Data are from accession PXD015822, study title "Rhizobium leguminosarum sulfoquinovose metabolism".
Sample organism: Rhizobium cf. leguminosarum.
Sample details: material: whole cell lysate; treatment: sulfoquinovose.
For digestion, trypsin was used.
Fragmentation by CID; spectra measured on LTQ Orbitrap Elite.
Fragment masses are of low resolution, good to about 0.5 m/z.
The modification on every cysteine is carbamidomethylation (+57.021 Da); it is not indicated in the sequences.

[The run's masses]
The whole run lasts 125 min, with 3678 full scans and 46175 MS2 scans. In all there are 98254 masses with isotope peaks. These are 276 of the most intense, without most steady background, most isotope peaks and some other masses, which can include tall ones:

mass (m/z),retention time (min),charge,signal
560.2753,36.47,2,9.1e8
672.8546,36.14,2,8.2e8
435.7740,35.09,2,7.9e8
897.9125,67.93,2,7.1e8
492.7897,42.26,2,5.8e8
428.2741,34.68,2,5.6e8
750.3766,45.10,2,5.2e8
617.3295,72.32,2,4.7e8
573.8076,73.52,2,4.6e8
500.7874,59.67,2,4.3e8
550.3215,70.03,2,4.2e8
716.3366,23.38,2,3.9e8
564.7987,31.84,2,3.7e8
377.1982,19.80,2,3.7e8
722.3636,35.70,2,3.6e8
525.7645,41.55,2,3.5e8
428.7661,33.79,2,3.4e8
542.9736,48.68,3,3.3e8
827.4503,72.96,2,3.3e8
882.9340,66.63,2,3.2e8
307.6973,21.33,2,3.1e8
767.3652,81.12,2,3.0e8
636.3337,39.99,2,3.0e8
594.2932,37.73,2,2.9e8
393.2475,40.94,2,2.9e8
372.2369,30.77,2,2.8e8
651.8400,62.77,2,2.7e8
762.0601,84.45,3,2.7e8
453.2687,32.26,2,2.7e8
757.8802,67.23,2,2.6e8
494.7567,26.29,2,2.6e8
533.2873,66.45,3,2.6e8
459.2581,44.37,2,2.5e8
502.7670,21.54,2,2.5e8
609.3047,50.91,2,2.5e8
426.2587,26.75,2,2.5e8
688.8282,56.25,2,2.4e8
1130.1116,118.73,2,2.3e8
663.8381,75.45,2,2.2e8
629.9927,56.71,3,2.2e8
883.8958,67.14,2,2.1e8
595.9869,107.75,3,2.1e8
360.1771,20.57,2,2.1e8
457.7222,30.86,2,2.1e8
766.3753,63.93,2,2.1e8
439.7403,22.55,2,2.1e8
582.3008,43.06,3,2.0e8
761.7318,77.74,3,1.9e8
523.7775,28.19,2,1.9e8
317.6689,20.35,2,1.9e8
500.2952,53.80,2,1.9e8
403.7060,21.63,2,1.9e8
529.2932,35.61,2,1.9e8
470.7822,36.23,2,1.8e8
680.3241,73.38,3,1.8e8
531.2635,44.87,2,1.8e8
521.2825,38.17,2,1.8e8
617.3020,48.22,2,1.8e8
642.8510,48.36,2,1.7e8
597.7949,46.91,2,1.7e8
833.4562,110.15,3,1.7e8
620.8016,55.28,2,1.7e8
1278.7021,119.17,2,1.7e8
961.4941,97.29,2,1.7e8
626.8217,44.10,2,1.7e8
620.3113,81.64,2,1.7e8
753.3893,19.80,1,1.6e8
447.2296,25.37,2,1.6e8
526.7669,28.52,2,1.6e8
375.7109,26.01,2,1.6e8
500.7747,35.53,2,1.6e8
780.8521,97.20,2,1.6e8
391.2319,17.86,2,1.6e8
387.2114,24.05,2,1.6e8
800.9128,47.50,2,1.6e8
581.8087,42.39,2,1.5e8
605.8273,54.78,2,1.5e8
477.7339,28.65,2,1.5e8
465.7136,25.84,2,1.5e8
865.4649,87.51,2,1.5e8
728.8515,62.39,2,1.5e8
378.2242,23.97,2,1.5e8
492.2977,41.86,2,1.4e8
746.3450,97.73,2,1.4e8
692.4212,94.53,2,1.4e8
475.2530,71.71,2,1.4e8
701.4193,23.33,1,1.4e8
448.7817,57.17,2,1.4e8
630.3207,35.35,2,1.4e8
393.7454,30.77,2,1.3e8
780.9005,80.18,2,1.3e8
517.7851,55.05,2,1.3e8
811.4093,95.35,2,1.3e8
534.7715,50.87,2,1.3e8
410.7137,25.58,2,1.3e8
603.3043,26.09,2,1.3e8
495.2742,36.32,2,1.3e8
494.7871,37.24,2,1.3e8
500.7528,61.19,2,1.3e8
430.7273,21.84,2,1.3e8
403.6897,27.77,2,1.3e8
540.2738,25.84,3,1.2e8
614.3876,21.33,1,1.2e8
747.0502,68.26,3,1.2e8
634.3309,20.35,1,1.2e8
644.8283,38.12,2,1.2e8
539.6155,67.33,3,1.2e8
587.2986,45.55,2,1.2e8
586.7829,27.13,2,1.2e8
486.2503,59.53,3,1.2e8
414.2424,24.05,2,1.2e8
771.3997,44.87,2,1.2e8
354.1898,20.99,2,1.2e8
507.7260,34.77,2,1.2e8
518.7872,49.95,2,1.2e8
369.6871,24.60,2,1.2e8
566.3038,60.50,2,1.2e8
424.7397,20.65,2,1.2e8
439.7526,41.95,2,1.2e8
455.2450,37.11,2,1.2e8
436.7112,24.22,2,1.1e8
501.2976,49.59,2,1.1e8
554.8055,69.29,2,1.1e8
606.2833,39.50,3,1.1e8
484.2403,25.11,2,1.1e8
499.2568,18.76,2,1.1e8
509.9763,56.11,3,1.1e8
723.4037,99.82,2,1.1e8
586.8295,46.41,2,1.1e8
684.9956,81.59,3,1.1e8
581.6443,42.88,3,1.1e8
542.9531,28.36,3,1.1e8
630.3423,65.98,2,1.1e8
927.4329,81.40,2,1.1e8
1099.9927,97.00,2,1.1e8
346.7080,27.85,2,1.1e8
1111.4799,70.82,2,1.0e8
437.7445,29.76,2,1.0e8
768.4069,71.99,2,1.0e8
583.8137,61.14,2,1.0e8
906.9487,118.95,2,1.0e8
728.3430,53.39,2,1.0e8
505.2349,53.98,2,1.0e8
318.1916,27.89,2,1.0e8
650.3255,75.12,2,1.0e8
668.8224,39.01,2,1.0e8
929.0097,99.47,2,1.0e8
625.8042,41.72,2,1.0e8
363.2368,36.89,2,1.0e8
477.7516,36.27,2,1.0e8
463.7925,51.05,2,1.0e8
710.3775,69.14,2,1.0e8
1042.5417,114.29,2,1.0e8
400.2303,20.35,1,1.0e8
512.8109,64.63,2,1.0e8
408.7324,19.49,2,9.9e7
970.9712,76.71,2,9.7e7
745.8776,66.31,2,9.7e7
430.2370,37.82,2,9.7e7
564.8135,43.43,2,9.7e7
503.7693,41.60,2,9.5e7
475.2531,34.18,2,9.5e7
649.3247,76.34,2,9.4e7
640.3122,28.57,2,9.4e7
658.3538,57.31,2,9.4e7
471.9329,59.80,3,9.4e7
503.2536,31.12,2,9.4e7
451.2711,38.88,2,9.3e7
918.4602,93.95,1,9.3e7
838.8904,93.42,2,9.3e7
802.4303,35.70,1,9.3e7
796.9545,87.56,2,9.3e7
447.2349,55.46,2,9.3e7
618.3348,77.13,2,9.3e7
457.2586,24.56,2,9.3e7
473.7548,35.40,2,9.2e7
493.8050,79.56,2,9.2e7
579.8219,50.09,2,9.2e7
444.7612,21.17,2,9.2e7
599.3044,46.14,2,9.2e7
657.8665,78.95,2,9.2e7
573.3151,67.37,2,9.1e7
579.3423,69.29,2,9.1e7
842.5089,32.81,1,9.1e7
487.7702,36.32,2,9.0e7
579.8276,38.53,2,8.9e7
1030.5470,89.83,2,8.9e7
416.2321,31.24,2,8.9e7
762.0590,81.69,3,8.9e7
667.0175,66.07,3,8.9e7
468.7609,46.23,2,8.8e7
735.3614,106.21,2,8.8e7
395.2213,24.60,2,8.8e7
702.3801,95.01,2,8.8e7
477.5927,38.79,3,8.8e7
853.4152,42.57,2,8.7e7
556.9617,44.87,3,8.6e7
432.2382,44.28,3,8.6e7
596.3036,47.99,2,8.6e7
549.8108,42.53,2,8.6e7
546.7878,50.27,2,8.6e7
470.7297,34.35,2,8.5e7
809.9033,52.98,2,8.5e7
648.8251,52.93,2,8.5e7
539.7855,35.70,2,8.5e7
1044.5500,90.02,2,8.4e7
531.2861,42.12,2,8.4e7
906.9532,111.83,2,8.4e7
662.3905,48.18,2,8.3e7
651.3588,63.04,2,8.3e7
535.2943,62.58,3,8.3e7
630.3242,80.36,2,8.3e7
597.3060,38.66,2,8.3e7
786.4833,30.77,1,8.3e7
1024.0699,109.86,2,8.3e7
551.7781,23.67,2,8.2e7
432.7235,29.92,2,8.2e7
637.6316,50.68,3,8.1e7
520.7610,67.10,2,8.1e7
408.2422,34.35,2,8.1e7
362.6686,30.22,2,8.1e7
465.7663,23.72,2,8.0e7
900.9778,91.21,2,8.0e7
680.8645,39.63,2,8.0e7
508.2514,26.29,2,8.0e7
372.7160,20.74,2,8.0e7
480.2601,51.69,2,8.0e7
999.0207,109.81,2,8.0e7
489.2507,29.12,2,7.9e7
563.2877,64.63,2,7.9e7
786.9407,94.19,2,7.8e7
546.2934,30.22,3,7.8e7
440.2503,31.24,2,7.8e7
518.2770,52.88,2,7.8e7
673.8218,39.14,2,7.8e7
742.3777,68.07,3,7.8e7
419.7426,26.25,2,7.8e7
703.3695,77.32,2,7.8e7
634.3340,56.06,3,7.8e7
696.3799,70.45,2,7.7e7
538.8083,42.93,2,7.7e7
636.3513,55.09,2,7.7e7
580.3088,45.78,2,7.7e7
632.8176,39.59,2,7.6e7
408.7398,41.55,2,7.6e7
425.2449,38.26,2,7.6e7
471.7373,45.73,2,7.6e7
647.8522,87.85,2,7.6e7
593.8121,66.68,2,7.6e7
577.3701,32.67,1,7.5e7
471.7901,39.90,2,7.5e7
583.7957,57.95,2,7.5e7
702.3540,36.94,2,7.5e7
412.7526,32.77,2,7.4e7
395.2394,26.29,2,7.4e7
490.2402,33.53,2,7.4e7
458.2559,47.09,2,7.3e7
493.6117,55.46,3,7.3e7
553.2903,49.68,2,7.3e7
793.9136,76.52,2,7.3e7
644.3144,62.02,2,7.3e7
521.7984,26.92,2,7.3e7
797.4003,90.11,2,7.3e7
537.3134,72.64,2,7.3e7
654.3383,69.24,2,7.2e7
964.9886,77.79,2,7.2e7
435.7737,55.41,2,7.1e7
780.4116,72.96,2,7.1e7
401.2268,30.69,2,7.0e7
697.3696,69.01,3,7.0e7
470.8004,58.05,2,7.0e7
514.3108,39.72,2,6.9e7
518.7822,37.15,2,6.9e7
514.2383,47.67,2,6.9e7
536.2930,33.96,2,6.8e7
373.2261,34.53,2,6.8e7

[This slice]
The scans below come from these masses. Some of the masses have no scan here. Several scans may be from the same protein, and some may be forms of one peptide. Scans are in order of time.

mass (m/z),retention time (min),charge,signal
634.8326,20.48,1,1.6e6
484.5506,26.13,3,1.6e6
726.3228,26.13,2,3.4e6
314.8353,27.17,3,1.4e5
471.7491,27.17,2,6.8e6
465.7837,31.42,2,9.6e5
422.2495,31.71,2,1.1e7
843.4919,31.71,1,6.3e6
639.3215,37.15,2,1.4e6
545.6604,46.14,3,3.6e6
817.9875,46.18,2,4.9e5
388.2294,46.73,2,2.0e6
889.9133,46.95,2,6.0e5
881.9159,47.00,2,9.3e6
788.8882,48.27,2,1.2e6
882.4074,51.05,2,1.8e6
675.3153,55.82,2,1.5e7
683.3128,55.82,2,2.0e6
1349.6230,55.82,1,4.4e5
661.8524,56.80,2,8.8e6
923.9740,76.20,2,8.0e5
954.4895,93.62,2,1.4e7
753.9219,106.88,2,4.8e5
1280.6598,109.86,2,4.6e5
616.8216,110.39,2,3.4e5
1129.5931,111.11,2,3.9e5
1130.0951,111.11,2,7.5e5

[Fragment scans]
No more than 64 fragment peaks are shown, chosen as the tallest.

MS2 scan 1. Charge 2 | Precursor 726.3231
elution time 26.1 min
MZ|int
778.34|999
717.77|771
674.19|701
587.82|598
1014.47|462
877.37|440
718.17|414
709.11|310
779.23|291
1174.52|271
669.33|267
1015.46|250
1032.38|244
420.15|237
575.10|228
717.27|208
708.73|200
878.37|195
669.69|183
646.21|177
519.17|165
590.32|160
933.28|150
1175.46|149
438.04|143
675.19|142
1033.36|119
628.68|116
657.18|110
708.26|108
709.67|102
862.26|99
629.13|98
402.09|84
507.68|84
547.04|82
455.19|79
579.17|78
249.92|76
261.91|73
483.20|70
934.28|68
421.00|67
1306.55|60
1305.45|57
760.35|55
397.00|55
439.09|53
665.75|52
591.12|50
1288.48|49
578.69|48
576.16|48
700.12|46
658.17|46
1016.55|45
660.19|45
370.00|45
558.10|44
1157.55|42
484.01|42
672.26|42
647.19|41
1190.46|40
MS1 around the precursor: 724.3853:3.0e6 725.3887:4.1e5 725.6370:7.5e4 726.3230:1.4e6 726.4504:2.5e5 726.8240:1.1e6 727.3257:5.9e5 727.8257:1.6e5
Peptide matches: {"NYCHVGMAVGTDK": "99%"}
Source protein: Dihydrolipoyllysine-residue succinyltransferase component of 2-oxoglutarate dehydrogenase complex (A4U53_12290, A0A179C026, Rhizobium leguminosarum)
Interpreted peaks: 249.92: a2+; 402.09: y4-H2O+; 420.15: y4+; 438.04: b3+; 439.09: b3+ isotope; 507.68: y10++ or b9-H2O++; 519.17: y5+; 558.10: b4-NH3+; 575.10: b4+; 576.16: b4+ isotope; 578.69: y11-H2O++; 587.82: y11++; 590.32: y6+; 646.21: a5+; 657.18: b5-NH3+; 658.17: b5-NH3+ isotope; 660.19: y12-H2O++; 669.33: y12++; 674.19: b5+; 675.19: b5+ isotope; 717.27: parent-H2O++; 718.17: parent-NH3++; 760.35: y8-H2O+; 778.34: y8+; 779.23: y8+ isotope; 862.26: b7+; 877.37: y9+; 878.37: y9+ isotope; 933.28: b8+; 934.28: b8+ isotope; 1014.47: y10+; 1015.46: y10+ isotope; 1032.38: b9+; 1033.36: b9+ isotope; 1157.55: y11-NH3+; 1174.52: y11+; 1175.46: y11+ isotope; 1190.46: b11+; 1288.48: b12-NH3+; 1305.45: b12+

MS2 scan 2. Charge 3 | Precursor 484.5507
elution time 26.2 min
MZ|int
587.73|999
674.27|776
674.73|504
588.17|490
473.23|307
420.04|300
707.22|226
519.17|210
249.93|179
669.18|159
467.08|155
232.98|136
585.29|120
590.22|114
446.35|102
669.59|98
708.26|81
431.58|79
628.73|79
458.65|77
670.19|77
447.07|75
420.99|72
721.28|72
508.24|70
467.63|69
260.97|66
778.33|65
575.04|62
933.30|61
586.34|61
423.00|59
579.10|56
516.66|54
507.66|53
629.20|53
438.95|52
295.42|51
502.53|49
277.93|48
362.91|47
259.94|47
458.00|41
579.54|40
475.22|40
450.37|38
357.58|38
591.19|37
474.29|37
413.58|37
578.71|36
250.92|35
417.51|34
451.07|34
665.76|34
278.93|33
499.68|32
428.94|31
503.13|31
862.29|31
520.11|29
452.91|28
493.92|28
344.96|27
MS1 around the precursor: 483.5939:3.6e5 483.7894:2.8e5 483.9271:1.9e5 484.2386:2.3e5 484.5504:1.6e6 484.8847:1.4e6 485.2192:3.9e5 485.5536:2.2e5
Same neutral mass as scan 1, in a different charge state and at about the same time. Recurring here: that scan's b7+, b8+, y4+, y5+, y6+, y8+, y11++ and y12++.
Peptide matches: {"NYCHVGMAVGTDK": "99%"}
Source protein: Dihydrolipoyllysine-residue succinyltransferase component of 2-oxoglutarate dehydrogenase complex (A4U53_12290, A0A179C026, Rhizobium leguminosarum)
Interpreted peaks: 249.93: a2+; 277.93: b2+; 420.04: y4+; 467.08: b8++; 516.66: b9++; 519.17: y5+; 520.11: y5+ isotope; 575.04: b4+; 587.73: y11++; 590.22: y6+; 591.19: y6+ isotope; 669.18: y12++; 674.27: b5+; 721.28: y7+; 778.33: y8+; 862.29: b7+; 933.30: b8+

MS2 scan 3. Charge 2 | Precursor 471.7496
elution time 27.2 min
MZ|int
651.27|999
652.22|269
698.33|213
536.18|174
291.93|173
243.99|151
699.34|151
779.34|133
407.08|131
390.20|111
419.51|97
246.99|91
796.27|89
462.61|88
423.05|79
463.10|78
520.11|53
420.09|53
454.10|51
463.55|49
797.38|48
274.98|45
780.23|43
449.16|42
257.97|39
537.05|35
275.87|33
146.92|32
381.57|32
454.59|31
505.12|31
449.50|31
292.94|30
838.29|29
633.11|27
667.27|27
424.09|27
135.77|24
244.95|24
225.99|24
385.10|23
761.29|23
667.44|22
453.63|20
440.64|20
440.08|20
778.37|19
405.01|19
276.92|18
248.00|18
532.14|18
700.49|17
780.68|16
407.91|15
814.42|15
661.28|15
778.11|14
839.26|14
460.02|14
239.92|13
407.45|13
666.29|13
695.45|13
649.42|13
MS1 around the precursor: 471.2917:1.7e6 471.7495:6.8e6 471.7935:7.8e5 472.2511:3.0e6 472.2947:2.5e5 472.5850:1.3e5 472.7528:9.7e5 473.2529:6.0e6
Peptide matches: {"YKDIFEK": "99%"}
Source protein: Dihydrolipoyllysine-residue succinyltransferase component of 2-oxoglutarate dehydrogenase complex (A4U53_12290, A0A179C026, Rhizobium leguminosarum)
Interpreted peaks: 146.92: y1+; 257.97: y2-H2O+; 274.98: b2-NH3+; 291.93: b2+; 390.20: y6++ or b3-NH3+; 407.08: b3+; 423.05: y3+; 424.09: y3+ isotope; 462.61: parent-H2O++; 520.11: b4+; 536.18: y4+; 537.05: y4+ isotope; 651.27: y5+; 652.22: y5+ isotope; 667.27: b5+; 761.29: y6-H2O+; 779.34: y6+; 780.23: y6+ isotope; 796.27: b6+; 797.38: b6+ isotope

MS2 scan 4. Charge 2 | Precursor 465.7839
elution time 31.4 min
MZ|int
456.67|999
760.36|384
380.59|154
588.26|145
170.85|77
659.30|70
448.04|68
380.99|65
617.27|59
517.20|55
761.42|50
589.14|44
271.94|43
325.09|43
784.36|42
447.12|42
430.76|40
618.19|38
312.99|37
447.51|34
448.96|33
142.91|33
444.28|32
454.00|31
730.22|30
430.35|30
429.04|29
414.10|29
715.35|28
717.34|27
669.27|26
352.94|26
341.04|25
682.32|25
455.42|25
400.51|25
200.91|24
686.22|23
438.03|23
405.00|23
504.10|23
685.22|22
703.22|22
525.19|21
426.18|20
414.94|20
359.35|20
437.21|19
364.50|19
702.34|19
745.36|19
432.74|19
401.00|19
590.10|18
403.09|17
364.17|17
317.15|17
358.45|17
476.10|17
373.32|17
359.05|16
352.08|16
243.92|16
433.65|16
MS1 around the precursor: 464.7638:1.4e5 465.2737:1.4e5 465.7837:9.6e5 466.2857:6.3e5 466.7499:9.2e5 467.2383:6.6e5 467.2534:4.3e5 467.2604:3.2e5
Peptide matches: {"AVTAASLAVK": "99%"}
Source protein: L-serine dehydratase (GGE16_002293, A0AAE2MIN3, Rhizobium leguminosarum)
Interpreted peaks: 317.15: y3+; 325.09: b4-H2O+; 380.59: y8++; 414.10: b5+; 456.67: parent-H2O++; 517.20: y5+; 588.26: y6+; 589.14: y6+ isotope; 659.30: y7+; 685.22: b8+; 760.36: y8+; 761.42: y8+ isotope; 784.36: b9+

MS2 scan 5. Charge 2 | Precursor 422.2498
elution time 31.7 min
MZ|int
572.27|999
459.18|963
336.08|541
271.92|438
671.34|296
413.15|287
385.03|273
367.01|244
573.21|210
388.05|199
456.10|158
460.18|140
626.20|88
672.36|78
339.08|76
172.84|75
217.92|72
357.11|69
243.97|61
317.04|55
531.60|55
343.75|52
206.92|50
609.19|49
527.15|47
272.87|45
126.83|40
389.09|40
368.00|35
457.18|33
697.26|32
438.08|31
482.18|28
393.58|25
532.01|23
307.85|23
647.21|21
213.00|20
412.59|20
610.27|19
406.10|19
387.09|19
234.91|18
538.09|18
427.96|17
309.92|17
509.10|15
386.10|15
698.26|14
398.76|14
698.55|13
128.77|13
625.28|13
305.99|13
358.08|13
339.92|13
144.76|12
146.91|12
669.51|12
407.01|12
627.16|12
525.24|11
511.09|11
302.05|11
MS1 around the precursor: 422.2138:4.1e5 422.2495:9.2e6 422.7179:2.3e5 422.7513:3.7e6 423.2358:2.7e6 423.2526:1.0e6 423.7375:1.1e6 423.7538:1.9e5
Peptide matches: {"GDVIAAVAK": "99%"}
Source protein: Dihydrolipoyllysine-residue succinyltransferase component of 2-oxoglutarate dehydrogenase complex (A4U53_12290, A0A179C026, Rhizobium leguminosarum)
Interpreted peaks: 172.84: b2+; 217.92: y2+; 243.97: a3+; 271.92: b3+; 317.04: y3+; 336.08: y7++; 357.11: a4+; 367.01: b4-H2O+; 368.00: b4-H2O+ isotope; 385.03: b4+; 386.10: b4+ isotope; 388.05: y4+; 389.09: y4+ isotope; 393.58: y8++; 413.15: parent-H2O++; 438.08: b5-H2O+; 456.10: b5+; 457.18: b5+ isotope; 459.18: y5+; 460.18: y5+ isotope; 527.15: b6+; 572.27: y6+; 573.21: y6+ isotope; 626.20: b7+; 627.16: b7+ isotope; 671.34: y7+; 672.36: y7+ isotope; 697.26: b8+; 698.26: b8+ isotope

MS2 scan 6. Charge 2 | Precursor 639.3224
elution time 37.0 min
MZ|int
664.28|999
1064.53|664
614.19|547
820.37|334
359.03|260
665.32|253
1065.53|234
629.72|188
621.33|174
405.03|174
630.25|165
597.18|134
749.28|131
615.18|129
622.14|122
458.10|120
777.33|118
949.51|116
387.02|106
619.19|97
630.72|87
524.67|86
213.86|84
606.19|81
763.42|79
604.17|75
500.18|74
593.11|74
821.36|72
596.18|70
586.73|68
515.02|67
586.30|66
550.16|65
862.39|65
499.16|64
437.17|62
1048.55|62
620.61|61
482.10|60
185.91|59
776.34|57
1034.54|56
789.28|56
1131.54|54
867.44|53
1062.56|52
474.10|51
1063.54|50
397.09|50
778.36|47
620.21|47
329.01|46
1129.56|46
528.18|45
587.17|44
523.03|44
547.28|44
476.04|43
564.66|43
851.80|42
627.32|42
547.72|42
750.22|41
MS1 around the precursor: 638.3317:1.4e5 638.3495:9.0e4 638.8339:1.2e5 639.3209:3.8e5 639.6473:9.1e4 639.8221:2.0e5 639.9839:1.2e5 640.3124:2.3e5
Peptide matches: {"NVDEGVPSYAVK": "95%"}
Source protein: Adenylate cyclase (GGE16_003459, A0AAE2SXF8, Rhizobium leguminosarum)
Interpreted peaks: 329.01: b3+; 458.10: b4+; 515.02: b5+; 550.16: y5-NH3+; 596.18: b6-H2O+; 597.18: b6-NH3+; 614.19: b6+; 615.18: b6+ isotope; 630.25: parent-H2O++; 664.28: y6+; 665.32: y6+ isotope; 763.42: y7+; 820.37: y8+; 821.36: y8+ isotope; 949.51: y9+; 1064.53: y10+; 1065.53: y10+ isotope; 1131.54: b11+

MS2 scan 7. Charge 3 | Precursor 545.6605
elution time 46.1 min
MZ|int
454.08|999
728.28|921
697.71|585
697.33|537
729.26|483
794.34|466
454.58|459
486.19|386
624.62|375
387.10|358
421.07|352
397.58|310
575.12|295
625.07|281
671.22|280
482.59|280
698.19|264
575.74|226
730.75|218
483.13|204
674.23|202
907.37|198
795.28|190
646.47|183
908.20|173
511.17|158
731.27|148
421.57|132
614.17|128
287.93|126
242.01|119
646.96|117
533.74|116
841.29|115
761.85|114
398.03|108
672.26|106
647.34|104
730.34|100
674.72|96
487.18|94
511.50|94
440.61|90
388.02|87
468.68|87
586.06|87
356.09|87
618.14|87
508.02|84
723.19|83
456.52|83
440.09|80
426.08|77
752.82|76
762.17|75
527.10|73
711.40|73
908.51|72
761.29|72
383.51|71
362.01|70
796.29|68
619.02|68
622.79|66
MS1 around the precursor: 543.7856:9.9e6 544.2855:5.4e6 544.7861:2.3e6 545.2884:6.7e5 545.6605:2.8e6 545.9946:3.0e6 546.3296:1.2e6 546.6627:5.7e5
Peptide matches: {"IQERPVAIGGQVVIR": "99%"}
Source protein: Dihydrolipoyllysine-residue succinyltransferase component of 2-oxoglutarate dehydrogenase complex (A4U53_12290, A0A179C026, Rhizobium leguminosarum)
Interpreted peaks: 242.01: b2+; 287.93: y2+; 362.01: b6++; 387.10: y3+; 388.02: y3+ isotope; 397.58: b7++; 421.07: y8++; 454.08: b8++; 482.59: b9++; 486.19: y4+; 487.18: y4+ isotope; 511.17: b10++; 527.10: b4+; 575.12: b11++; 614.17: y5+; 624.62: b12++; 671.22: y6+; 672.26: y6+ isotope; 674.23: b13++; 697.71: y13++; 723.19: b6+; 728.28: y7+; 729.26: y7+ isotope; 730.75: b14++; 761.85: y14++; 794.34: b7+; 795.28: b7+ isotope; 841.29: y8+; 907.37: b8+

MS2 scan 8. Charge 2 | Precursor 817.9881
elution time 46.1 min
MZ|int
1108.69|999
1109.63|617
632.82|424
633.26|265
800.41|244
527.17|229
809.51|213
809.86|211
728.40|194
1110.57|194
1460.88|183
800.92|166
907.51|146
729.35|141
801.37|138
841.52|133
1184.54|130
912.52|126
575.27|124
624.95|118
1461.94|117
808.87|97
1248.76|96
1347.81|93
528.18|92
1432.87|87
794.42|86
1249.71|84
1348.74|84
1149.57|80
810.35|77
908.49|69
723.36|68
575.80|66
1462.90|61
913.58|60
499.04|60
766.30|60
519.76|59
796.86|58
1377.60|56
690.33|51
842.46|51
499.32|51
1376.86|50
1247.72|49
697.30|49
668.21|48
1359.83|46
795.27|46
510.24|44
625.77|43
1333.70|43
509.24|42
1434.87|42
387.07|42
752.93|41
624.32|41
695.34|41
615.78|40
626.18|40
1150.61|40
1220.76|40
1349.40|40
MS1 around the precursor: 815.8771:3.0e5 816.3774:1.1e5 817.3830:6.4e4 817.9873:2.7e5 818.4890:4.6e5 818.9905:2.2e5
Same neutral mass as scan 7, in a different charge state and at about the same time. Shared peaks include scan 7's b4+, b6+, b7+, b8+, b11++, b12++, y7+ and y8+.
Peptide matches: {"IQERPVAIGGQVVIR": "99%"}
Source protein: Dihydrolipoyllysine-residue succinyltransferase component of 2-oxoglutarate dehydrogenase complex (A4U53_12290, A0A179C026, Rhizobium leguminosarum)
Interpreted peaks: 499.32: a4+; 509.24: b4-H2O+; 510.24: b4-NH3+; 527.17: b4+; 528.18: b4+ isotope; 575.27: b11++; 624.32: b5+; 624.95: b12++; 632.82: y12++; 695.34: a6+; 723.36: b6+; 728.40: y7+; 794.42: b7+; 795.27: b7+ isotope; 808.87: parent-H2O++; 841.52: y8+; 842.46: y8+ isotope; 907.51: b8+; 908.49: b8+ isotope; 912.52: y9+; 913.58: y9+ isotope; 1108.69: y11+; 1109.63: y11+ isotope; 1149.57: b11+; 1150.61: b11+ isotope; 1220.76: a12+; 1247.72: y12-NH3+; 1248.76: b12+; 1249.71: b12+ isotope; 1347.81: b13+; 1348.74: b13+ isotope; 1376.86: y13-NH3+; 1432.87: a14+; 1460.88: b14+; 1461.94: b14+ isotope

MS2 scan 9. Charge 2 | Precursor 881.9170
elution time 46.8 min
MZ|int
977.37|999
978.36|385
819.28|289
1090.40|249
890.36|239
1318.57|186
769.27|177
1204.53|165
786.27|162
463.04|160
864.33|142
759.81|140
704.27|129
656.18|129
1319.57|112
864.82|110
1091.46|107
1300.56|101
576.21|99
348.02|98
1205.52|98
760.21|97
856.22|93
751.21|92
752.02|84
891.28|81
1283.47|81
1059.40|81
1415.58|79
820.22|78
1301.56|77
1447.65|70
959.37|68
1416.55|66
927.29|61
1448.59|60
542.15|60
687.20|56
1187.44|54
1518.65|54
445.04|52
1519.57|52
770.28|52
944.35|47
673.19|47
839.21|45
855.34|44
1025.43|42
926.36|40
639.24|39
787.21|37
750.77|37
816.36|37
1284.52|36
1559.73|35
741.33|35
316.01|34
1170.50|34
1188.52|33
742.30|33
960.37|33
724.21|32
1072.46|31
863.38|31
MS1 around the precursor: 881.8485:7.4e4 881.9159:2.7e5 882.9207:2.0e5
Peptide matches: {"MLAENNLSADQIDGSGK": "50%", "MLAENNLSADQLDGSGK": "50%"}
These differ only by I and L, which have the same mass.
Source protein: Dihydrolipoyllysine-residue succinyltransferase component of 2-oxoglutarate dehydrogenase complex (A4U53_12290, A0A179C026, Rhizobium leguminosarum)
Interpreted peaks, taking the likeliest candidate: 316.01: b3+; 348.02: y4+; 463.04: y5+; 542.15: b5-NH3+; 576.21: y6+; 656.18: b6-NH3+; 673.19: b6+; 687.20: y7-NH3+; 704.27: y7+; 724.21: y14++; 750.77: y15-H2O++; 759.81: y15++; 769.27: b7-NH3+; 770.28: b7-NH3+ isotope; 786.27: b7+; 787.21: b7+ isotope; 816.36: y16++; 819.28: y8+; 820.22: y8+ isotope; 855.34: b8-H2O+; 856.22: b8-NH3+; 890.36: y9+; 891.28: y9+ isotope; 926.36: b9-H2O+; 927.29: b9-NH3+; 944.35: b9+; 959.37: y10-H2O+; 977.37: y10+; 978.36: y10+ isotope; 1059.40: b10+; 1072.46: y11-H2O+; 1090.40: y11+; 1091.46: y11+ isotope; 1170.50: b11-NH3+; 1204.53: y12+; 1205.52: y12+ isotope; 1283.47: b12-NH3+; 1284.52: b12-NH3+ isotope; 1300.56: b12+; 1318.57: y13+; 1319.57: y13+ isotope; 1415.58: b13+; 1416.55: b13+ isotope; 1447.65: y14+; 1448.59: y14+ isotope; 1518.65: y15+; 1519.57: y15+ isotope; 1559.73: b15+

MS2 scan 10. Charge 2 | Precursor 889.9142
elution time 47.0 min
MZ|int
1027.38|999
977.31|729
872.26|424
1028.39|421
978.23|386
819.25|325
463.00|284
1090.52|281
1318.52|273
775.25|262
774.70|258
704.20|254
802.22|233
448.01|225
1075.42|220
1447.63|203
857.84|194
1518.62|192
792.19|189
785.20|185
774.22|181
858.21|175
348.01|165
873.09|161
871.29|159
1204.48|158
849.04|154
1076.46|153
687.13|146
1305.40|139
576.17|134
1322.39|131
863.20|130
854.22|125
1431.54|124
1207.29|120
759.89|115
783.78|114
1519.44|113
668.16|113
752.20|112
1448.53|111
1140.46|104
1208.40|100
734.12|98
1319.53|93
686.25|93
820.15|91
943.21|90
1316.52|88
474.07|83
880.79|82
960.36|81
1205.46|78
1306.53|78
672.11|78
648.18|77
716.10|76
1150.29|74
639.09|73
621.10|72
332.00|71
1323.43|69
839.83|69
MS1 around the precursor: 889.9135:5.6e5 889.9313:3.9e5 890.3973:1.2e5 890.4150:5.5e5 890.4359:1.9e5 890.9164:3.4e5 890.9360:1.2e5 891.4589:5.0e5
Peptide matches: {"M(+15.99)LAENNLSADQIDGSGK": "50%", "M(+15.99)LAENNLSADQLDGSGK": "50%"}
These differ only by I and L, which have the same mass.
Source protein: Dihydrolipoyllysine-residue succinyltransferase component of 2-oxoglutarate dehydrogenase complex (A4U53_12290, A0A179C026, Rhizobium leguminosarum)
Interpreted peaks, taking the likeliest candidate: 332.00: b3+; 348.01: y4+; 463.00: y5+; 576.17: y6+; 672.11: b6-NH3+; 686.25: y7-H2O+; 687.13: y7-NH3+; 704.20: y7+; 759.89: y15++; 774.22: a7+; 785.20: b7-NH3+; 802.22: b7+; 819.25: y8+; 820.15: y8+ isotope; 871.29: b8-H2O+; 872.26: b8-NH3+ or y9-H2O+; 880.79: parent-H2O++; 943.21: b9-NH3+; 960.36: b9+; 977.31: y10+; 978.23: y10+ isotope; 1075.42: b10+; 1076.46: b10+ isotope; 1090.52: y11+; 1204.48: y12+; 1205.46: y12+ isotope; 1316.52: b12+; 1318.52: y13+; 1319.53: y13+ isotope; 1431.54: b13+; 1447.63: y14+; 1448.53: y14+ isotope; 1518.62: y15+; 1519.44: y15+ isotope

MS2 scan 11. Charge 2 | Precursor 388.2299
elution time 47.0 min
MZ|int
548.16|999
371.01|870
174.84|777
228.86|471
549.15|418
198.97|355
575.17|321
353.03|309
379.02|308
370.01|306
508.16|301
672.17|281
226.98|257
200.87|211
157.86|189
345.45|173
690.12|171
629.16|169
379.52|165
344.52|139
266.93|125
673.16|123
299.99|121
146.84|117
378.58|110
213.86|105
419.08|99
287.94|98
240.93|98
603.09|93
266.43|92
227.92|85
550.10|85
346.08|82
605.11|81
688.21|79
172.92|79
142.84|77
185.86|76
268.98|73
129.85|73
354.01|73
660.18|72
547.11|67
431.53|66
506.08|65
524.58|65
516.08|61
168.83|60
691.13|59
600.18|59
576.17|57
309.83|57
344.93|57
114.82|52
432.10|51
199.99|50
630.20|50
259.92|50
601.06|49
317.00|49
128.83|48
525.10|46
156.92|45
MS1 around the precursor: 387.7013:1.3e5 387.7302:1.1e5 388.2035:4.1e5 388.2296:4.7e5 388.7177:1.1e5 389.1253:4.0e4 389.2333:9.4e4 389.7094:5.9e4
Peptide matches: not identified

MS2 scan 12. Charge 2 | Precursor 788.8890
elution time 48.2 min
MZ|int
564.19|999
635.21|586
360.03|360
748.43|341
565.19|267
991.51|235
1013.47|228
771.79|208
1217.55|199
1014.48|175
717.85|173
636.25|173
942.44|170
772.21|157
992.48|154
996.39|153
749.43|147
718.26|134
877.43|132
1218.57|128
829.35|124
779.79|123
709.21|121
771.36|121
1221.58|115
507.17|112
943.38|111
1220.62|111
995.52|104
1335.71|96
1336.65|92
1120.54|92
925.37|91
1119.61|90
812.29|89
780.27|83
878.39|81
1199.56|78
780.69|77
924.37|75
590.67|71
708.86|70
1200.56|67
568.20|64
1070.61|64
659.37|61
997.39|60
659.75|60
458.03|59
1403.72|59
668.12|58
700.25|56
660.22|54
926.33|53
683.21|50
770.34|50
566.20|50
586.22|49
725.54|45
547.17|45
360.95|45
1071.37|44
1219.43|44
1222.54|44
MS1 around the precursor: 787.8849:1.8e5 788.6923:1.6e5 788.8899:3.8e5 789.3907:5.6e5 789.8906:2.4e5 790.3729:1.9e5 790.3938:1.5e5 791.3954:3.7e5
Peptide matches: {"AAVDTQNELAGFNAR": "99%"}
Source protein: Adenylate cyclase (GGE16_003459, A0AAE2SXF8, Rhizobium leguminosarum)
Interpreted peaks: 360.03: y3+; 360.95: y3+ isotope; 507.17: y4+; 547.17: y5-NH3+; 564.19: y5+; 565.19: y5+ isotope; 568.20: b6-H2O+; 586.22: b6+; 635.21: y6+; 636.25: y6+ isotope; 659.37: y12-H2O++; 683.21: b7-NH3+; 700.25: b7+; 708.86: y13-H2O++; 717.85: y13++; 748.43: y7+; 749.43: y7+ isotope; 779.79: parent-H2O++; 812.29: b8-NH3+; 829.35: b8+; 877.43: y8+; 878.39: y8+ isotope; 924.37: b9-H2O+; 925.37: b9-NH3+; 926.33: b9-NH3+ isotope; 942.44: b9+; 943.38: b9+ isotope; 991.51: y9+; 992.48: y9+ isotope; 995.52: b10-H2O+; 996.39: b10-NH3+; 997.39: b10-NH3+ isotope; 1013.47: b10+; 1014.48: b10+ isotope; 1070.61: b11+; 1119.61: y10+; 1199.56: b12-H2O+; 1217.55: b12+; 1218.57: b12+ isotope; 1220.62: y11+; 1335.71: y12+; 1336.65: y12+ isotope

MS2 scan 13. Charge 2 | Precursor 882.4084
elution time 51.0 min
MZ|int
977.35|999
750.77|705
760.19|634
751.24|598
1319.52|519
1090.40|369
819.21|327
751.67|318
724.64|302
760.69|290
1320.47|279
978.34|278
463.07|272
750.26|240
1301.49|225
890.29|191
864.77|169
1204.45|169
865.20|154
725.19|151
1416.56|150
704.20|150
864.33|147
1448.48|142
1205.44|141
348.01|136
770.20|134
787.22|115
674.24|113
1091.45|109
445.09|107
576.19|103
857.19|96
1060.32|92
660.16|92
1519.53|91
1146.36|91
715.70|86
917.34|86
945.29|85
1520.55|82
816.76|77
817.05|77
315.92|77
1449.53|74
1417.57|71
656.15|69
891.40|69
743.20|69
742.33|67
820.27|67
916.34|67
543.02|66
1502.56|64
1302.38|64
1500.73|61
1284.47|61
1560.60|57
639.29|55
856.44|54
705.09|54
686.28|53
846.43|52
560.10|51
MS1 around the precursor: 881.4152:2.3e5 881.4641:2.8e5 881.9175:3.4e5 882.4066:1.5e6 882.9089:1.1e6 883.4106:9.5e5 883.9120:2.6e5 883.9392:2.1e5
Peptide matches: {"MLAEN(+0.98)NLSADQIDGSGK": "40%", "MLAEN(+0.98)NLSADQLDGSGK": "40%", "MLAENN(+0.98)LSADQIDGSGK": "15%"}
Source protein: Dihydrolipoyllysine-residue succinyltransferase component of 2-oxoglutarate dehydrogenase complex (A4U53_12290, A0A179C026, Rhizobium leguminosarum)
Interpreted peaks, taking the likeliest candidate: 315.92: b3+; 348.01: y4+; 445.09: b4+; 463.07: y5+; 543.02: b5-NH3+; 560.10: b5+; 576.19: y6+; 656.15: b6-H2O+; 660.16: y13++; 674.24: b6+; 686.28: y7-H2O+; 704.20: y7+; 705.09: y7+ isotope; 715.70: y14-H2O++; 724.64: y14++; 751.24: y15-H2O++; 760.19: y15++; 770.20: b7-NH3+; 787.22: b7+; 816.76: y16++; 819.21: y8+; 820.27: y8+ isotope; 857.19: b8-NH3+; 890.29: y9+; 891.40: y9+ isotope; 917.34: a9+; 945.29: b9+; 977.35: y10+; 978.34: y10+ isotope; 1060.32: b10+; 1090.40: y11+; 1091.45: y11+ isotope; 1204.45: y12+; 1205.44: y12+ isotope; 1284.47: b12-NH3+; 1301.49: b12+; 1319.52: y13+; 1320.47: y13+ isotope; 1416.56: b13+; 1417.57: b13+ isotope; 1448.48: y14+; 1449.53: y14+ isotope; 1502.56: y15-NH3+; 1519.53: y15+; 1520.55: y15+ isotope; 1560.60: b15+

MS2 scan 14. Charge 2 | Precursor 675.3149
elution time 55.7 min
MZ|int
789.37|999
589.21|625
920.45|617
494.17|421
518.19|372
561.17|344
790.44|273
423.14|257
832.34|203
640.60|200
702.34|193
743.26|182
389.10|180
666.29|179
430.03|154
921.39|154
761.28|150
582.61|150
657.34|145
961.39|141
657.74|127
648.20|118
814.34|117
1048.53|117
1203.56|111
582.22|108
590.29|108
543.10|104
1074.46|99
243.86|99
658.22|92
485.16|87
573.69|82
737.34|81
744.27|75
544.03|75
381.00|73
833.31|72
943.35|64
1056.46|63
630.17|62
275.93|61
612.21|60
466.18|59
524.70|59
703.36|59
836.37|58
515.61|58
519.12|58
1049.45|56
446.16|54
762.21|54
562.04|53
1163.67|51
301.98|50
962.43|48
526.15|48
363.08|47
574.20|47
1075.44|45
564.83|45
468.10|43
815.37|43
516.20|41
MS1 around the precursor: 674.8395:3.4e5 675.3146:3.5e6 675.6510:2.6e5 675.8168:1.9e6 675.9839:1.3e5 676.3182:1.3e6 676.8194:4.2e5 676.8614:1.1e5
Peptide matches: {"DADQMSIAEIEK": "99%"}
Source protein: Dihydrolipoyllysine-residue succinyltransferase component of 2-oxoglutarate dehydrogenase complex (A4U53_12290, A0A179C026, Rhizobium leguminosarum)
Interpreted peaks: 301.98: b3+; 389.10: y3+; 430.03: b4+; 518.19: y4+; 519.12: y4+ isotope; 524.70: y9++; 543.10: b5-H2O+; 561.17: b5+; 562.04: b5+ isotope; 582.22: y10++; 589.21: y5+; 590.29: y5+ isotope; 630.17: b6-H2O+; 648.20: b6+; 666.29: parent-H2O++; 702.34: y6+; 703.36: y6+ isotope; 743.26: b7-H2O+; 761.28: b7+; 762.21: b7+ isotope; 789.37: y7+; 790.44: y7+ isotope; 814.34: b8-H2O+; 832.34: b8+; 833.31: b8+ isotope; 920.45: y8+; 921.39: y8+ isotope; 943.35: b9-H2O+; 961.39: b9+; 962.43: b9+ isotope; 1048.53: y9+; 1049.45: y9+ isotope; 1056.46: b10-H2O+; 1074.46: b10+; 1075.44: b10+ isotope; 1163.67: y10+; 1203.56: b11+

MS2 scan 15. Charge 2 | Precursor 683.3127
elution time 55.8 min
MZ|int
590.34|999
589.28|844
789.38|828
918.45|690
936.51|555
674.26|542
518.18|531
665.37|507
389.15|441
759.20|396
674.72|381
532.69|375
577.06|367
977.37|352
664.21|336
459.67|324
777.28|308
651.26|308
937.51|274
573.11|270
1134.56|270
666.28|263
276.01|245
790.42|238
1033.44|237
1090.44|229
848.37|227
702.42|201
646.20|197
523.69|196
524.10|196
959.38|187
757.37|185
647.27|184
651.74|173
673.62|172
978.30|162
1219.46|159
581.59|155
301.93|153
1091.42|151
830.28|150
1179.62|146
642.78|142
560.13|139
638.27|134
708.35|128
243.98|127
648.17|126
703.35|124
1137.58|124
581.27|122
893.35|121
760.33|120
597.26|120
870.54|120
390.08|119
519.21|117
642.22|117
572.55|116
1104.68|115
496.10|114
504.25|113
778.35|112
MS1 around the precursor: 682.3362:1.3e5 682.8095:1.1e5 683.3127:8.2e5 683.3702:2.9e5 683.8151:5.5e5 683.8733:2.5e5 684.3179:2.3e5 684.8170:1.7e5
Against scan 14, the neutral mass is about 16.00 Da heavier. Recurring here: scan 14's b3+, y3+, y4+, y5+, y6+ and y7+. Shifted by that mass: that scan's b5+ to 577.06, b6+ to 664.21, b7+ to 777.28, b8+ to 848.37, b9+ to 977.37.
Peptide matches: {"DADQM(+15.99)SIAEIEK": "99%"}
Source protein: Dihydrolipoyllysine-residue succinyltransferase component of 2-oxoglutarate dehydrogenase complex (A4U53_12290, A0A179C026, Rhizobium leguminosarum)
Interpreted peaks: 276.01: y2+; 301.93: b3+; 389.15: y3+; 390.08: y3+ isotope; 518.18: y4+; 519.21: y4+ isotope; 532.69: y9++; 560.13: b5-NH3+; 577.06: b5+; 589.28: y5+; 590.34: y10++; 646.20: b6-H2O+; 664.21: b6+; 674.26: parent-H2O++; 702.42: y6+; 777.28: b7+; 778.35: b7+ isotope; 789.38: y7+; 790.42: y7+ isotope; 830.28: b8-H2O+; 848.37: b8+; 936.51: y8+; 937.51: y8+ isotope; 959.38: b9-H2O+; 977.37: b9+; 978.30: b9+ isotope; 1090.44: b10+; 1091.42: b10+ isotope; 1179.62: y10+; 1219.46: b11+

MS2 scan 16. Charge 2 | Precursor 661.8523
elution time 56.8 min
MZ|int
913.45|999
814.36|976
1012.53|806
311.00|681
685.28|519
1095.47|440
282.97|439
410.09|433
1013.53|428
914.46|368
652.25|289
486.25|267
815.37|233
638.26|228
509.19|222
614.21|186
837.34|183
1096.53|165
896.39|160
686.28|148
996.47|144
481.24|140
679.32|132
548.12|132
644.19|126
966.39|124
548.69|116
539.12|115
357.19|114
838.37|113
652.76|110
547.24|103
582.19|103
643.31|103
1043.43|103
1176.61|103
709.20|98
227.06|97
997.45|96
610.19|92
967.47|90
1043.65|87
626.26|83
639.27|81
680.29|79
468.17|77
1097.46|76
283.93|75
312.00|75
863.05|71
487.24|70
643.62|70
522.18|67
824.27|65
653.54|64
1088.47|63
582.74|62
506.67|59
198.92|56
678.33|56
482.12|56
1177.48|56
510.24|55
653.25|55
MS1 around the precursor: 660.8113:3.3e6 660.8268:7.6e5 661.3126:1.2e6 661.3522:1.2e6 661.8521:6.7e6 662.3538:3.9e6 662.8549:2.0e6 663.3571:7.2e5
Peptide matches: {"YFVVEAQEPLK": "99%"}
Source protein: Uncharacterized protein (HFO42_22410, A0AAJ1ABH6, Rhizobium leguminosarum)
Interpreted peaks: 282.97: a2+; 311.00: b2+; 357.19: y3+; 410.09: b3+; 468.17: y4-H2O+; 481.24: a4+; 486.25: y4+; 487.24: y4+ isotope; 506.67: y9++; 509.19: b4+; 510.24: b4+ isotope; 614.21: y5+; 638.26: b5+; 639.27: b5+ isotope; 652.76: parent-H2O++; 685.28: y6+; 686.28: y6+ isotope; 709.20: b6+; 814.36: y7+; 815.37: y7+ isotope; 837.34: b7+; 838.37: b7+ isotope; 896.39: y8-NH3+; 913.45: y8+; 914.46: y8+ isotope; 966.39: b8+; 967.47: b8+ isotope; 1012.53: y9+; 1013.53: y9+ isotope; 1176.61: b10+; 1177.48: b10+ isotope

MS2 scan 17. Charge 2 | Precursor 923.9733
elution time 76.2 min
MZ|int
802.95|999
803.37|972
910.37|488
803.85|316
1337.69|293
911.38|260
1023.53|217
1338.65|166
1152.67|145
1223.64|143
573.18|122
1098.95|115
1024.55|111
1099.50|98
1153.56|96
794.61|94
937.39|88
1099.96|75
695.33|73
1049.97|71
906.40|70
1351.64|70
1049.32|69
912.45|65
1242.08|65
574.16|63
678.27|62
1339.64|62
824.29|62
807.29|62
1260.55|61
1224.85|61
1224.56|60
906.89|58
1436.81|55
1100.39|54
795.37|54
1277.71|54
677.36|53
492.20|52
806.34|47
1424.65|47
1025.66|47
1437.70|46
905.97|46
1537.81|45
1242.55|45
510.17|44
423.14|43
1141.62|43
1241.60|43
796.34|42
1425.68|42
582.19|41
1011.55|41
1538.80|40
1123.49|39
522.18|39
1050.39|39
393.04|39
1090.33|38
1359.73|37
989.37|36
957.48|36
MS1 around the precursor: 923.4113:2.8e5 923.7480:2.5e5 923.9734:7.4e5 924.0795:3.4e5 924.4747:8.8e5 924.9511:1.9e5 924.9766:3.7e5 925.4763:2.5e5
Peptide matches: {"ELPAVNAEIDGTDVIYK": "99%"}
Source protein: Dihydrolipoyllysine-residue succinyltransferase component of 2-oxoglutarate dehydrogenase complex (A4U53_12290, A0A179C026, Rhizobium leguminosarum)
Interpreted peaks: 423.14: y3+; 492.20: b5-H2O+; 510.17: b5+; 522.18: y4+; 677.36: b7-H2O+; 678.27: b7-NH3+; 695.33: b7+; 795.37: y7+; 802.95: y15++; 806.34: b8-H2O+; 807.29: b8-NH3+; 824.29: b8+; 910.37: y8+; 911.38: y8+ isotope; 937.39: b9+; 1023.53: y9+; 1024.55: y9+ isotope; 1152.67: y10+; 1153.56: y10+ isotope; 1223.64: y11+; 1224.56: y11+ isotope; 1337.69: y12+; 1338.65: y12+ isotope; 1424.65: b14+; 1425.68: b14+ isotope; 1436.81: y13+; 1437.70: y13+ isotope; 1537.81: b15+; 1538.80: b15+ isotope

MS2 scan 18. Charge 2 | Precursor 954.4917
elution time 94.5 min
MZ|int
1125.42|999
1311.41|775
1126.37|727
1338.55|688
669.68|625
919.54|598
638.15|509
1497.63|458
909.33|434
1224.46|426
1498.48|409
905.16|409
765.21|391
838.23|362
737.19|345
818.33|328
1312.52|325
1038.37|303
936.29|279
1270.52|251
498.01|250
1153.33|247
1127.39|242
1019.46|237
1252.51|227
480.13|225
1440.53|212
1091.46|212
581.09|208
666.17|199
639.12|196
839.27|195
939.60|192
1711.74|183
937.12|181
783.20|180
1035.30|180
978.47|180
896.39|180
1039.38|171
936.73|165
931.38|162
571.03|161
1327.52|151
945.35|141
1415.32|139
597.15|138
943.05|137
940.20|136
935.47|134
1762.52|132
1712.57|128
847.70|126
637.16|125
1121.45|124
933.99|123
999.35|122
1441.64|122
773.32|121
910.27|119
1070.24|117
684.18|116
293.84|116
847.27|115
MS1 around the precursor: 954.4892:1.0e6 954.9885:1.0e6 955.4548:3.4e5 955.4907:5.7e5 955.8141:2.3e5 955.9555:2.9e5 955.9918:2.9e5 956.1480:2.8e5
Peptide matches: {"VPTLGESVSEATVGTWFK": "99%"}
Source protein: Dihydrolipoyllysine-residue succinyltransferase component of 2-oxoglutarate dehydrogenase complex (A4U53_12290, A0A179C026, Rhizobium leguminosarum)
Interpreted peaks: 480.13: y3+; 581.09: y4+; 597.15: b6+; 638.15: y5+; 639.12: y5+ isotope; 666.17: b7-H2O+; 684.18: b7+; 737.19: y6+; 765.21: b8-H2O+; 783.20: b8+; 838.23: y7+; 839.27: y7+ isotope; 847.27: y16-H2O++; 905.16: y17++; 909.33: y8+; 910.27: y8+ isotope; 945.35: parent-H2O++; 999.35: b10+; 1038.37: y9+; 1039.38: y9+ isotope; 1070.24: b11+; 1125.42: y10+; 1126.37: y10+ isotope; 1153.33: b12-H2O+; 1224.46: y11+; 1252.51: b13-H2O+; 1270.52: b13+; 1311.41: y12+; 1312.52: y12+ isotope; 1327.52: b14+; 1440.53: y13+; 1441.64: y13+ isotope; 1497.63: y14+; 1498.48: y14+ isotope; 1711.74: y16+; 1712.57: y16+ isotope

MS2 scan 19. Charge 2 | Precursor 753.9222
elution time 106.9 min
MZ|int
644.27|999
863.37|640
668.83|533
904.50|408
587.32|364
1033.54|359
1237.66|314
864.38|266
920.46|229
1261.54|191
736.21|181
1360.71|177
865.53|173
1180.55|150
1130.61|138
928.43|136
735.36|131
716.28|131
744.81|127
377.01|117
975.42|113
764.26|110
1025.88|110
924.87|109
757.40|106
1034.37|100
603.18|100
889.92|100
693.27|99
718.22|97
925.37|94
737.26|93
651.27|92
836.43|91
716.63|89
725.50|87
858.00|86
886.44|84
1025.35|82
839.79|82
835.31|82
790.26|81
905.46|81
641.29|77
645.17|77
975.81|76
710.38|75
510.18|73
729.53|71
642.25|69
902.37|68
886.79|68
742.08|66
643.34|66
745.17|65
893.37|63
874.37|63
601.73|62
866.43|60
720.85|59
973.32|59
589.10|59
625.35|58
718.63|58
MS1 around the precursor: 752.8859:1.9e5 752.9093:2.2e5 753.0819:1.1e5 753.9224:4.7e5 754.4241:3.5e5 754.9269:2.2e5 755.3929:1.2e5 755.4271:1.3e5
Peptide matches: {"VAVGFEFLGPLMVK": "99%"}
Source protein: Adenylate cyclase (GGE16_003459, A0AAE2SXF8, Rhizobium leguminosarum)
Interpreted peaks: 587.32: y5+; 603.18: b6+; 644.27: y6+; 645.17: y6+ isotope; 668.83: y12++; 744.81: parent-H2O++; 757.40: y7+; 863.37: b8+; 864.38: b8+ isotope; 886.44: y8-H2O+; 902.37: b9-H2O+; 904.50: y8+; 905.46: y8+ isotope; 920.46: b9+; 1033.54: y9+; 1034.37: y9+ isotope; 1130.61: b11+; 1180.55: y10+; 1237.66: y11+; 1261.54: b12+; 1360.71: b13+

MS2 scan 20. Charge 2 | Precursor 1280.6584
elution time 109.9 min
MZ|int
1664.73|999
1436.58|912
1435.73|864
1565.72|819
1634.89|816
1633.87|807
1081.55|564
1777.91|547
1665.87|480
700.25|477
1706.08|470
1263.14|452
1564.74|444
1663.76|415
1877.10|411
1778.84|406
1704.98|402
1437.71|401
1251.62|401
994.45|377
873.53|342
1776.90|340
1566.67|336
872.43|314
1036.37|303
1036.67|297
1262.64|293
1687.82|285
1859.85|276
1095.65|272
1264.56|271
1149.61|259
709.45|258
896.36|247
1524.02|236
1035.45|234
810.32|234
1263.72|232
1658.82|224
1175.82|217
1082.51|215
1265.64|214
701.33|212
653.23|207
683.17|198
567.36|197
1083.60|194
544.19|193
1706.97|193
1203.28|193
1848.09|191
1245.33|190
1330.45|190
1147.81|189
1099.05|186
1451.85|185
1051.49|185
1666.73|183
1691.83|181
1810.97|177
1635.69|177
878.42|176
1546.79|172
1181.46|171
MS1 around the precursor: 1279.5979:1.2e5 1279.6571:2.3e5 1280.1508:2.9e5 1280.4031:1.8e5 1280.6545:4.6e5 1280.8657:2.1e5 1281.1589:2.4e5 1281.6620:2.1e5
Peptide matches: {"IGINLGDVIVEGDDLYGDGVNIAAR at M+2": "30%", "IGINLGDVIVEGDDIYGDGVNIAAR at M+2": "30%", "IGVNLGDIIVEGDDIYGDGVNIAAR at M+2": "20%", "IGINLGDVIVEGDDLYGDGVN(+0.98)IAAR at M+1": "5%", "something unlisted": "15%"}
Source protein: Adenylate cyclase (GGE16_003459, A0AAE2SXF8, Rhizobium leguminosarum), if the peptide is right
Interpreted peaks, taking the likeliest candidate: 544.19: y5+; 683.17: b7+; 700.25: y7+; 701.33: y7+ isotope; 709.45: y14-H2O++; 872.43: y9+; 878.42: b9-NH3+; 994.45: b10+; 1035.45: y10+; 1095.65: a11+; 1435.73: y14+; 1436.58: y14+ isotope; 1564.74: y15+; 1658.82: a16+; 1663.76: y16+; 1776.90: y17+

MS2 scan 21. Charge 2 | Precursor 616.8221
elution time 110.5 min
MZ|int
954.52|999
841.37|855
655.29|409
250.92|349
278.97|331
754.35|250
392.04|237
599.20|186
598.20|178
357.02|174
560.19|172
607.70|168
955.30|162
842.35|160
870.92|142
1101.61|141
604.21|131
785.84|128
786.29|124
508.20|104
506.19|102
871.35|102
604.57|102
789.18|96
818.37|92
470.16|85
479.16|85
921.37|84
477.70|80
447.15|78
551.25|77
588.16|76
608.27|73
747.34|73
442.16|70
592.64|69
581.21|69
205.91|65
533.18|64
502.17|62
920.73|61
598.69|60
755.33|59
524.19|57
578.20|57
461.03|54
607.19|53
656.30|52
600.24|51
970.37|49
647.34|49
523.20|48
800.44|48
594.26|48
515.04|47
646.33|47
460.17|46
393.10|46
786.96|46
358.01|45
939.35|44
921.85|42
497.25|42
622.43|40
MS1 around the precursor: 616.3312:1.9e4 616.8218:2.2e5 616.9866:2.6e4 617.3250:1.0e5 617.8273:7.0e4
Peptide matches: {"MFLSVFDVFK": "99%"}
Source protein: L-serine dehydratase (GGE16_002293, A0AAE2MIN3, Rhizobium leguminosarum)
Interpreted peaks: 250.92: a2+; 278.97: b2+; 392.04: b3+; 477.70: y8++; 479.16: b4+; 508.20: y4+; 551.25: y9++; 560.19: b5-H2O+; 578.20: b5+; 607.70: parent-H2O++; 655.29: y5+; 656.30: y5+ isotope; 754.35: y6+; 755.33: y6+ isotope; 841.37: y7+; 842.35: y7+ isotope; 921.37: b8-H2O+; 939.35: b8+; 954.52: y8+; 1101.61: y9+

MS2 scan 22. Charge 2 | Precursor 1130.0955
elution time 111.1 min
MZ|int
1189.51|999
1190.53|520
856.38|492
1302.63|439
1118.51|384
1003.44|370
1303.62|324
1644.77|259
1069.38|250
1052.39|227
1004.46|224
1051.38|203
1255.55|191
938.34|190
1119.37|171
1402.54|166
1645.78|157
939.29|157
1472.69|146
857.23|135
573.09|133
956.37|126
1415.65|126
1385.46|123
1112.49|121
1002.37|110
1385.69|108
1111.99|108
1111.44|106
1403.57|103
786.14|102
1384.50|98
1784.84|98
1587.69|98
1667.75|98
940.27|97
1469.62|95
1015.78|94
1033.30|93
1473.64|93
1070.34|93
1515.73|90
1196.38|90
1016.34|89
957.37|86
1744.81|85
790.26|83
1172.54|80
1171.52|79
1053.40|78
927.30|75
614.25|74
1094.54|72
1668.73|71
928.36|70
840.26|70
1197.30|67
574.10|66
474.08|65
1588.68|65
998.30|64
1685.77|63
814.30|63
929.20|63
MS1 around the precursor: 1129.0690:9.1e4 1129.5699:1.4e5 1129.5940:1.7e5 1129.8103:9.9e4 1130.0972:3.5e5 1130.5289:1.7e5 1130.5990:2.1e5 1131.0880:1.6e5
Peptide matches: {"VINTWGDGLIADFPSVVEAVR at M+1": "99%"}
Source protein: Adenylate cyclase (GGE16_003459, A0AAE2SXF8, Rhizobium leguminosarum)
Interpreted peaks: 474.08: y4+; 573.09: y5+; 574.10: y5+ isotope; 614.25: b5+; 786.14: b7+; 856.38: y8+; 857.23: y8+ isotope; 938.34: b9-H2O+; 956.37: b9+; 957.37: b9+ isotope; 1003.44: y9+; 1004.46: y9+ isotope; 1051.38: b10-H2O+; 1052.39: b10-NH3+; 1053.40: b10-NH3+ isotope; 1069.38: b10+; 1070.34: b10+ isotope; 1112.49: a11+; 1118.51: y10+; 1119.37: y10+ isotope; 1171.52: y11-H2O+; 1172.54: y11-NH3+; 1189.51: y11+; 1190.53: y11+ isotope; 1255.55: b12+; 1302.63: y12+; 1303.62: y12+ isotope; 1384.50: b13-H2O+; 1402.54: b13+; 1403.57: b13+ isotope; 1415.65: y13+; 1472.69: y14+; 1473.64: y14+ isotope; 1587.69: y15+; 1588.68: y15+ isotope; 1644.77: y16+; 1645.78: y16+ isotope; 1667.75: b16-H2O+; 1685.77: b16+; 1784.84: b17+

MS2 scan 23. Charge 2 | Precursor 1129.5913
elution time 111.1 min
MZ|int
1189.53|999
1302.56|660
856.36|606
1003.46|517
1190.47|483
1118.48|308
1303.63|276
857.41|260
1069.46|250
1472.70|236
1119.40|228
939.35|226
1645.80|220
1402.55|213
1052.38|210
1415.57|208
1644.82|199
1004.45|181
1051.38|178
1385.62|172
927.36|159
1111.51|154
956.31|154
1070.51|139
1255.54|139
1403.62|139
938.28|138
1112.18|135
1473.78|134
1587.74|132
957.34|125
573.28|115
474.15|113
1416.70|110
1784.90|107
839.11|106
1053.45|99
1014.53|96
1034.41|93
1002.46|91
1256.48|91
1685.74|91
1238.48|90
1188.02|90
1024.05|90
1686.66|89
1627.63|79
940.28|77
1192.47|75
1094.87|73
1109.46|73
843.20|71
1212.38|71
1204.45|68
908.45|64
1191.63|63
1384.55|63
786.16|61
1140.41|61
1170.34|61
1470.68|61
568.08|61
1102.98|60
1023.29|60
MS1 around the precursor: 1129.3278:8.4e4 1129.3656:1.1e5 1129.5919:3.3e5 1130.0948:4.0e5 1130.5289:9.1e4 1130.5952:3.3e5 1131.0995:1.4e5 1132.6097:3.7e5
Peptide matches: {"VINTWGDGLIADFPSVVEAVR": "99%"}
Source protein: Adenylate cyclase (GGE16_003459, A0AAE2SXF8, Rhizobium leguminosarum)
Interpreted peaks: 474.15: y4+; 573.28: y5+; 786.16: b7+; 843.20: b8+; 856.36: y8+; 857.41: y8+ isotope; 938.28: b9-H2O+; 939.35: b9-NH3+; 940.28: b9-NH3+ isotope; 956.31: b9+; 1003.46: y9+; 1004.45: y9+ isotope; 1014.53: y19-H2O++; 1023.29: y19++; 1051.38: b10-H2O+; 1052.38: b10-NH3+; 1053.45: b10-NH3+ isotope; 1069.46: b10+; 1070.51: b10+ isotope; 1118.48: y10+; 1119.40: y10+ isotope; 1140.41: b11+; 1189.53: y11+; 1190.47: y11+ isotope; 1238.48: b12-NH3+; 1255.54: b12+; 1256.48: b12+ isotope; 1302.56: y12+; 1303.63: y12+ isotope; 1384.55: b13-H2O+; 1385.62: b13-NH3+; 1402.55: b13+; 1403.62: b13+ isotope; 1415.57: y13+; 1416.70: y13+ isotope; 1472.70: y14+; 1473.78: y14+ isotope; 1587.74: y15+; 1627.63: y16-NH3+; 1644.82: y16+; 1645.80: y16+ isotope; 1685.74: b16+; 1686.66: b16+ isotope; 1784.90: b17+

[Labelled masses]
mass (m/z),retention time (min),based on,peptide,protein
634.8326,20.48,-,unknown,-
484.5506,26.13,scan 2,NYCHVGMAVGTDK,Dihydrolipoyllysine-residue succinyltransferase component of 2-oxoglutarate dehydrogenase complex (A0A179C026)
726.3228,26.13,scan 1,NYCHVGMAVGTDK,Dihydrolipoyllysine-residue succinyltransferase component of 2-oxoglutarate dehydrogenase complex (A0A179C026)
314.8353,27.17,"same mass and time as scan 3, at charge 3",YKDIFEK,Dihydrolipoyllysine-residue succinyltransferase component of 2-oxoglutarate dehydrogenase complex (A0A179C026)
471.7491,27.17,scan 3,YKDIFEK,Dihydrolipoyllysine-residue succinyltransferase component of 2-oxoglutarate dehydrogenase complex (A0A179C026)
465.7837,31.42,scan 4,AVTAASLAVK,L-serine dehydratase (A0AAE2MIN3)
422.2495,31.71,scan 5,GDVIAAVAK,Dihydrolipoyllysine-residue succinyltransferase component of 2-oxoglutarate dehydrogenase complex (A0A179C026)
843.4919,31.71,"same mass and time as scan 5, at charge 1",GDVIAAVAK,Dihydrolipoyllysine-residue succinyltransferase component of 2-oxoglutarate dehydrogenase complex (A0A179C026)
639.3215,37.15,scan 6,NVDEGVPSYAVK,Adenylate cyclase (A0AAE2SXF8)
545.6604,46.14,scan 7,IQERPVAIGGQVVIR,Dihydrolipoyllysine-residue succinyltransferase component of 2-oxoglutarate dehydrogenase complex (A0A179C026)
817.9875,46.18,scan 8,IQERPVAIGGQVVIR,Dihydrolipoyllysine-residue succinyltransferase component of 2-oxoglutarate dehydrogenase complex (A0A179C026)
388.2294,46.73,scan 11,unknown,-
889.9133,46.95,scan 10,M(+15.99)LAENNLSADQIDGSGK (I or L uncertain),Dihydrolipoyllysine-residue succinyltransferase component of 2-oxoglutarate dehydrogenase complex (A0A179C026)
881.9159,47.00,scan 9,MLAENNLSADQIDGSGK (I or L uncertain),Dihydrolipoyllysine-residue succinyltransferase component of 2-oxoglutarate dehydrogenase complex (A0A179C026)
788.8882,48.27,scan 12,AAVDTQNELAGFNAR,Adenylate cyclase (A0AAE2SXF8)
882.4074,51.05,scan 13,MLAEN(+0.98)NLSADQIDGSGK (site uncertain),Dihydrolipoyllysine-residue succinyltransferase component of 2-oxoglutarate dehydrogenase complex (A0A179C026)
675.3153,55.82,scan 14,DADQMSIAEIEK,Dihydrolipoyllysine-residue succinyltransferase component of 2-oxoglutarate dehydrogenase complex (A0A179C026)
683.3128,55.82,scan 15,DADQM(+15.99)SIAEIEK,Dihydrolipoyllysine-residue succinyltransferase component of 2-oxoglutarate dehydrogenase complex (A0A179C026)
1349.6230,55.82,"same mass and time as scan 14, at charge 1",DADQMSIAEIEK,Dihydrolipoyllysine-residue succinyltransferase component of 2-oxoglutarate dehydrogenase complex (A0A179C026)
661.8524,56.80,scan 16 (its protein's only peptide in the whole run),YFVVEAQEPLK,Uncharacterized protein (A0AAJ1ABH6) (rests on one peptide)
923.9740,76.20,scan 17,ELPAVNAEIDGTDVIYK,Dihydrolipoyllysine-residue succinyltransferase component of 2-oxoglutarate dehydrogenase complex (A0A179C026)
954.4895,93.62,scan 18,VPTLGESVSEATVGTWFK,Dihydrolipoyllysine-residue succinyltransferase component of 2-oxoglutarate dehydrogenase complex (A0A179C026)
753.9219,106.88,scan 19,VAVGFEFLGPLMVK,Adenylate cyclase (A0AAE2SXF8)
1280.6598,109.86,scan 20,IGINLGDVIVEGDDLYGDGVNIAAR at M+2 (only a guess),"Adenylate cyclase (A0AAE2SXF8), if the peptide is right"
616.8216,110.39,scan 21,MFLSVFDVFK,L-serine dehydratase (A0AAE2MIN3)
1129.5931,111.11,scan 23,VINTWGDGLIADFPSVVEAVR,Adenylate cyclase (A0AAE2SXF8)
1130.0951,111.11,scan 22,VINTWGDGLIADFPSVVEAVR at M+1,Adenylate cyclase (A0AAE2SXF8)

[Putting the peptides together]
- Scans 1, 2, 3, 5, 7, 8, 9, 10, 13, 14, 15, 17 and 18: 8 peptides of Dihydrolipoyllysine-residue succinyltransferase component of 2-oxoglutarate dehydrogenase complex (A4U53_12290, A0A179C026, Rhizobium leguminosarum). These scans cover residues 7-24, 137-153, 160-168, 240-246, 268-297, 306-317 and 371-385 of its 425 residues.
- Scans 4 and 21: 2 peptides of L-serine dehydratase (GGE16_002293, A0AAE2MIN3, Rhizobium leguminosarum). These scans cover residues 1-10 and 416-425 of its 467 residues.
- Scans 6, 12, 19, 22 and 23: 4 peptides of Adenylate cyclase (GGE16_003459, A0AAE2SXF8, Rhizobium leguminosarum). These scans cover residues 52-87 and 146-171 of its 312 residues. Scan 20 may belong here too.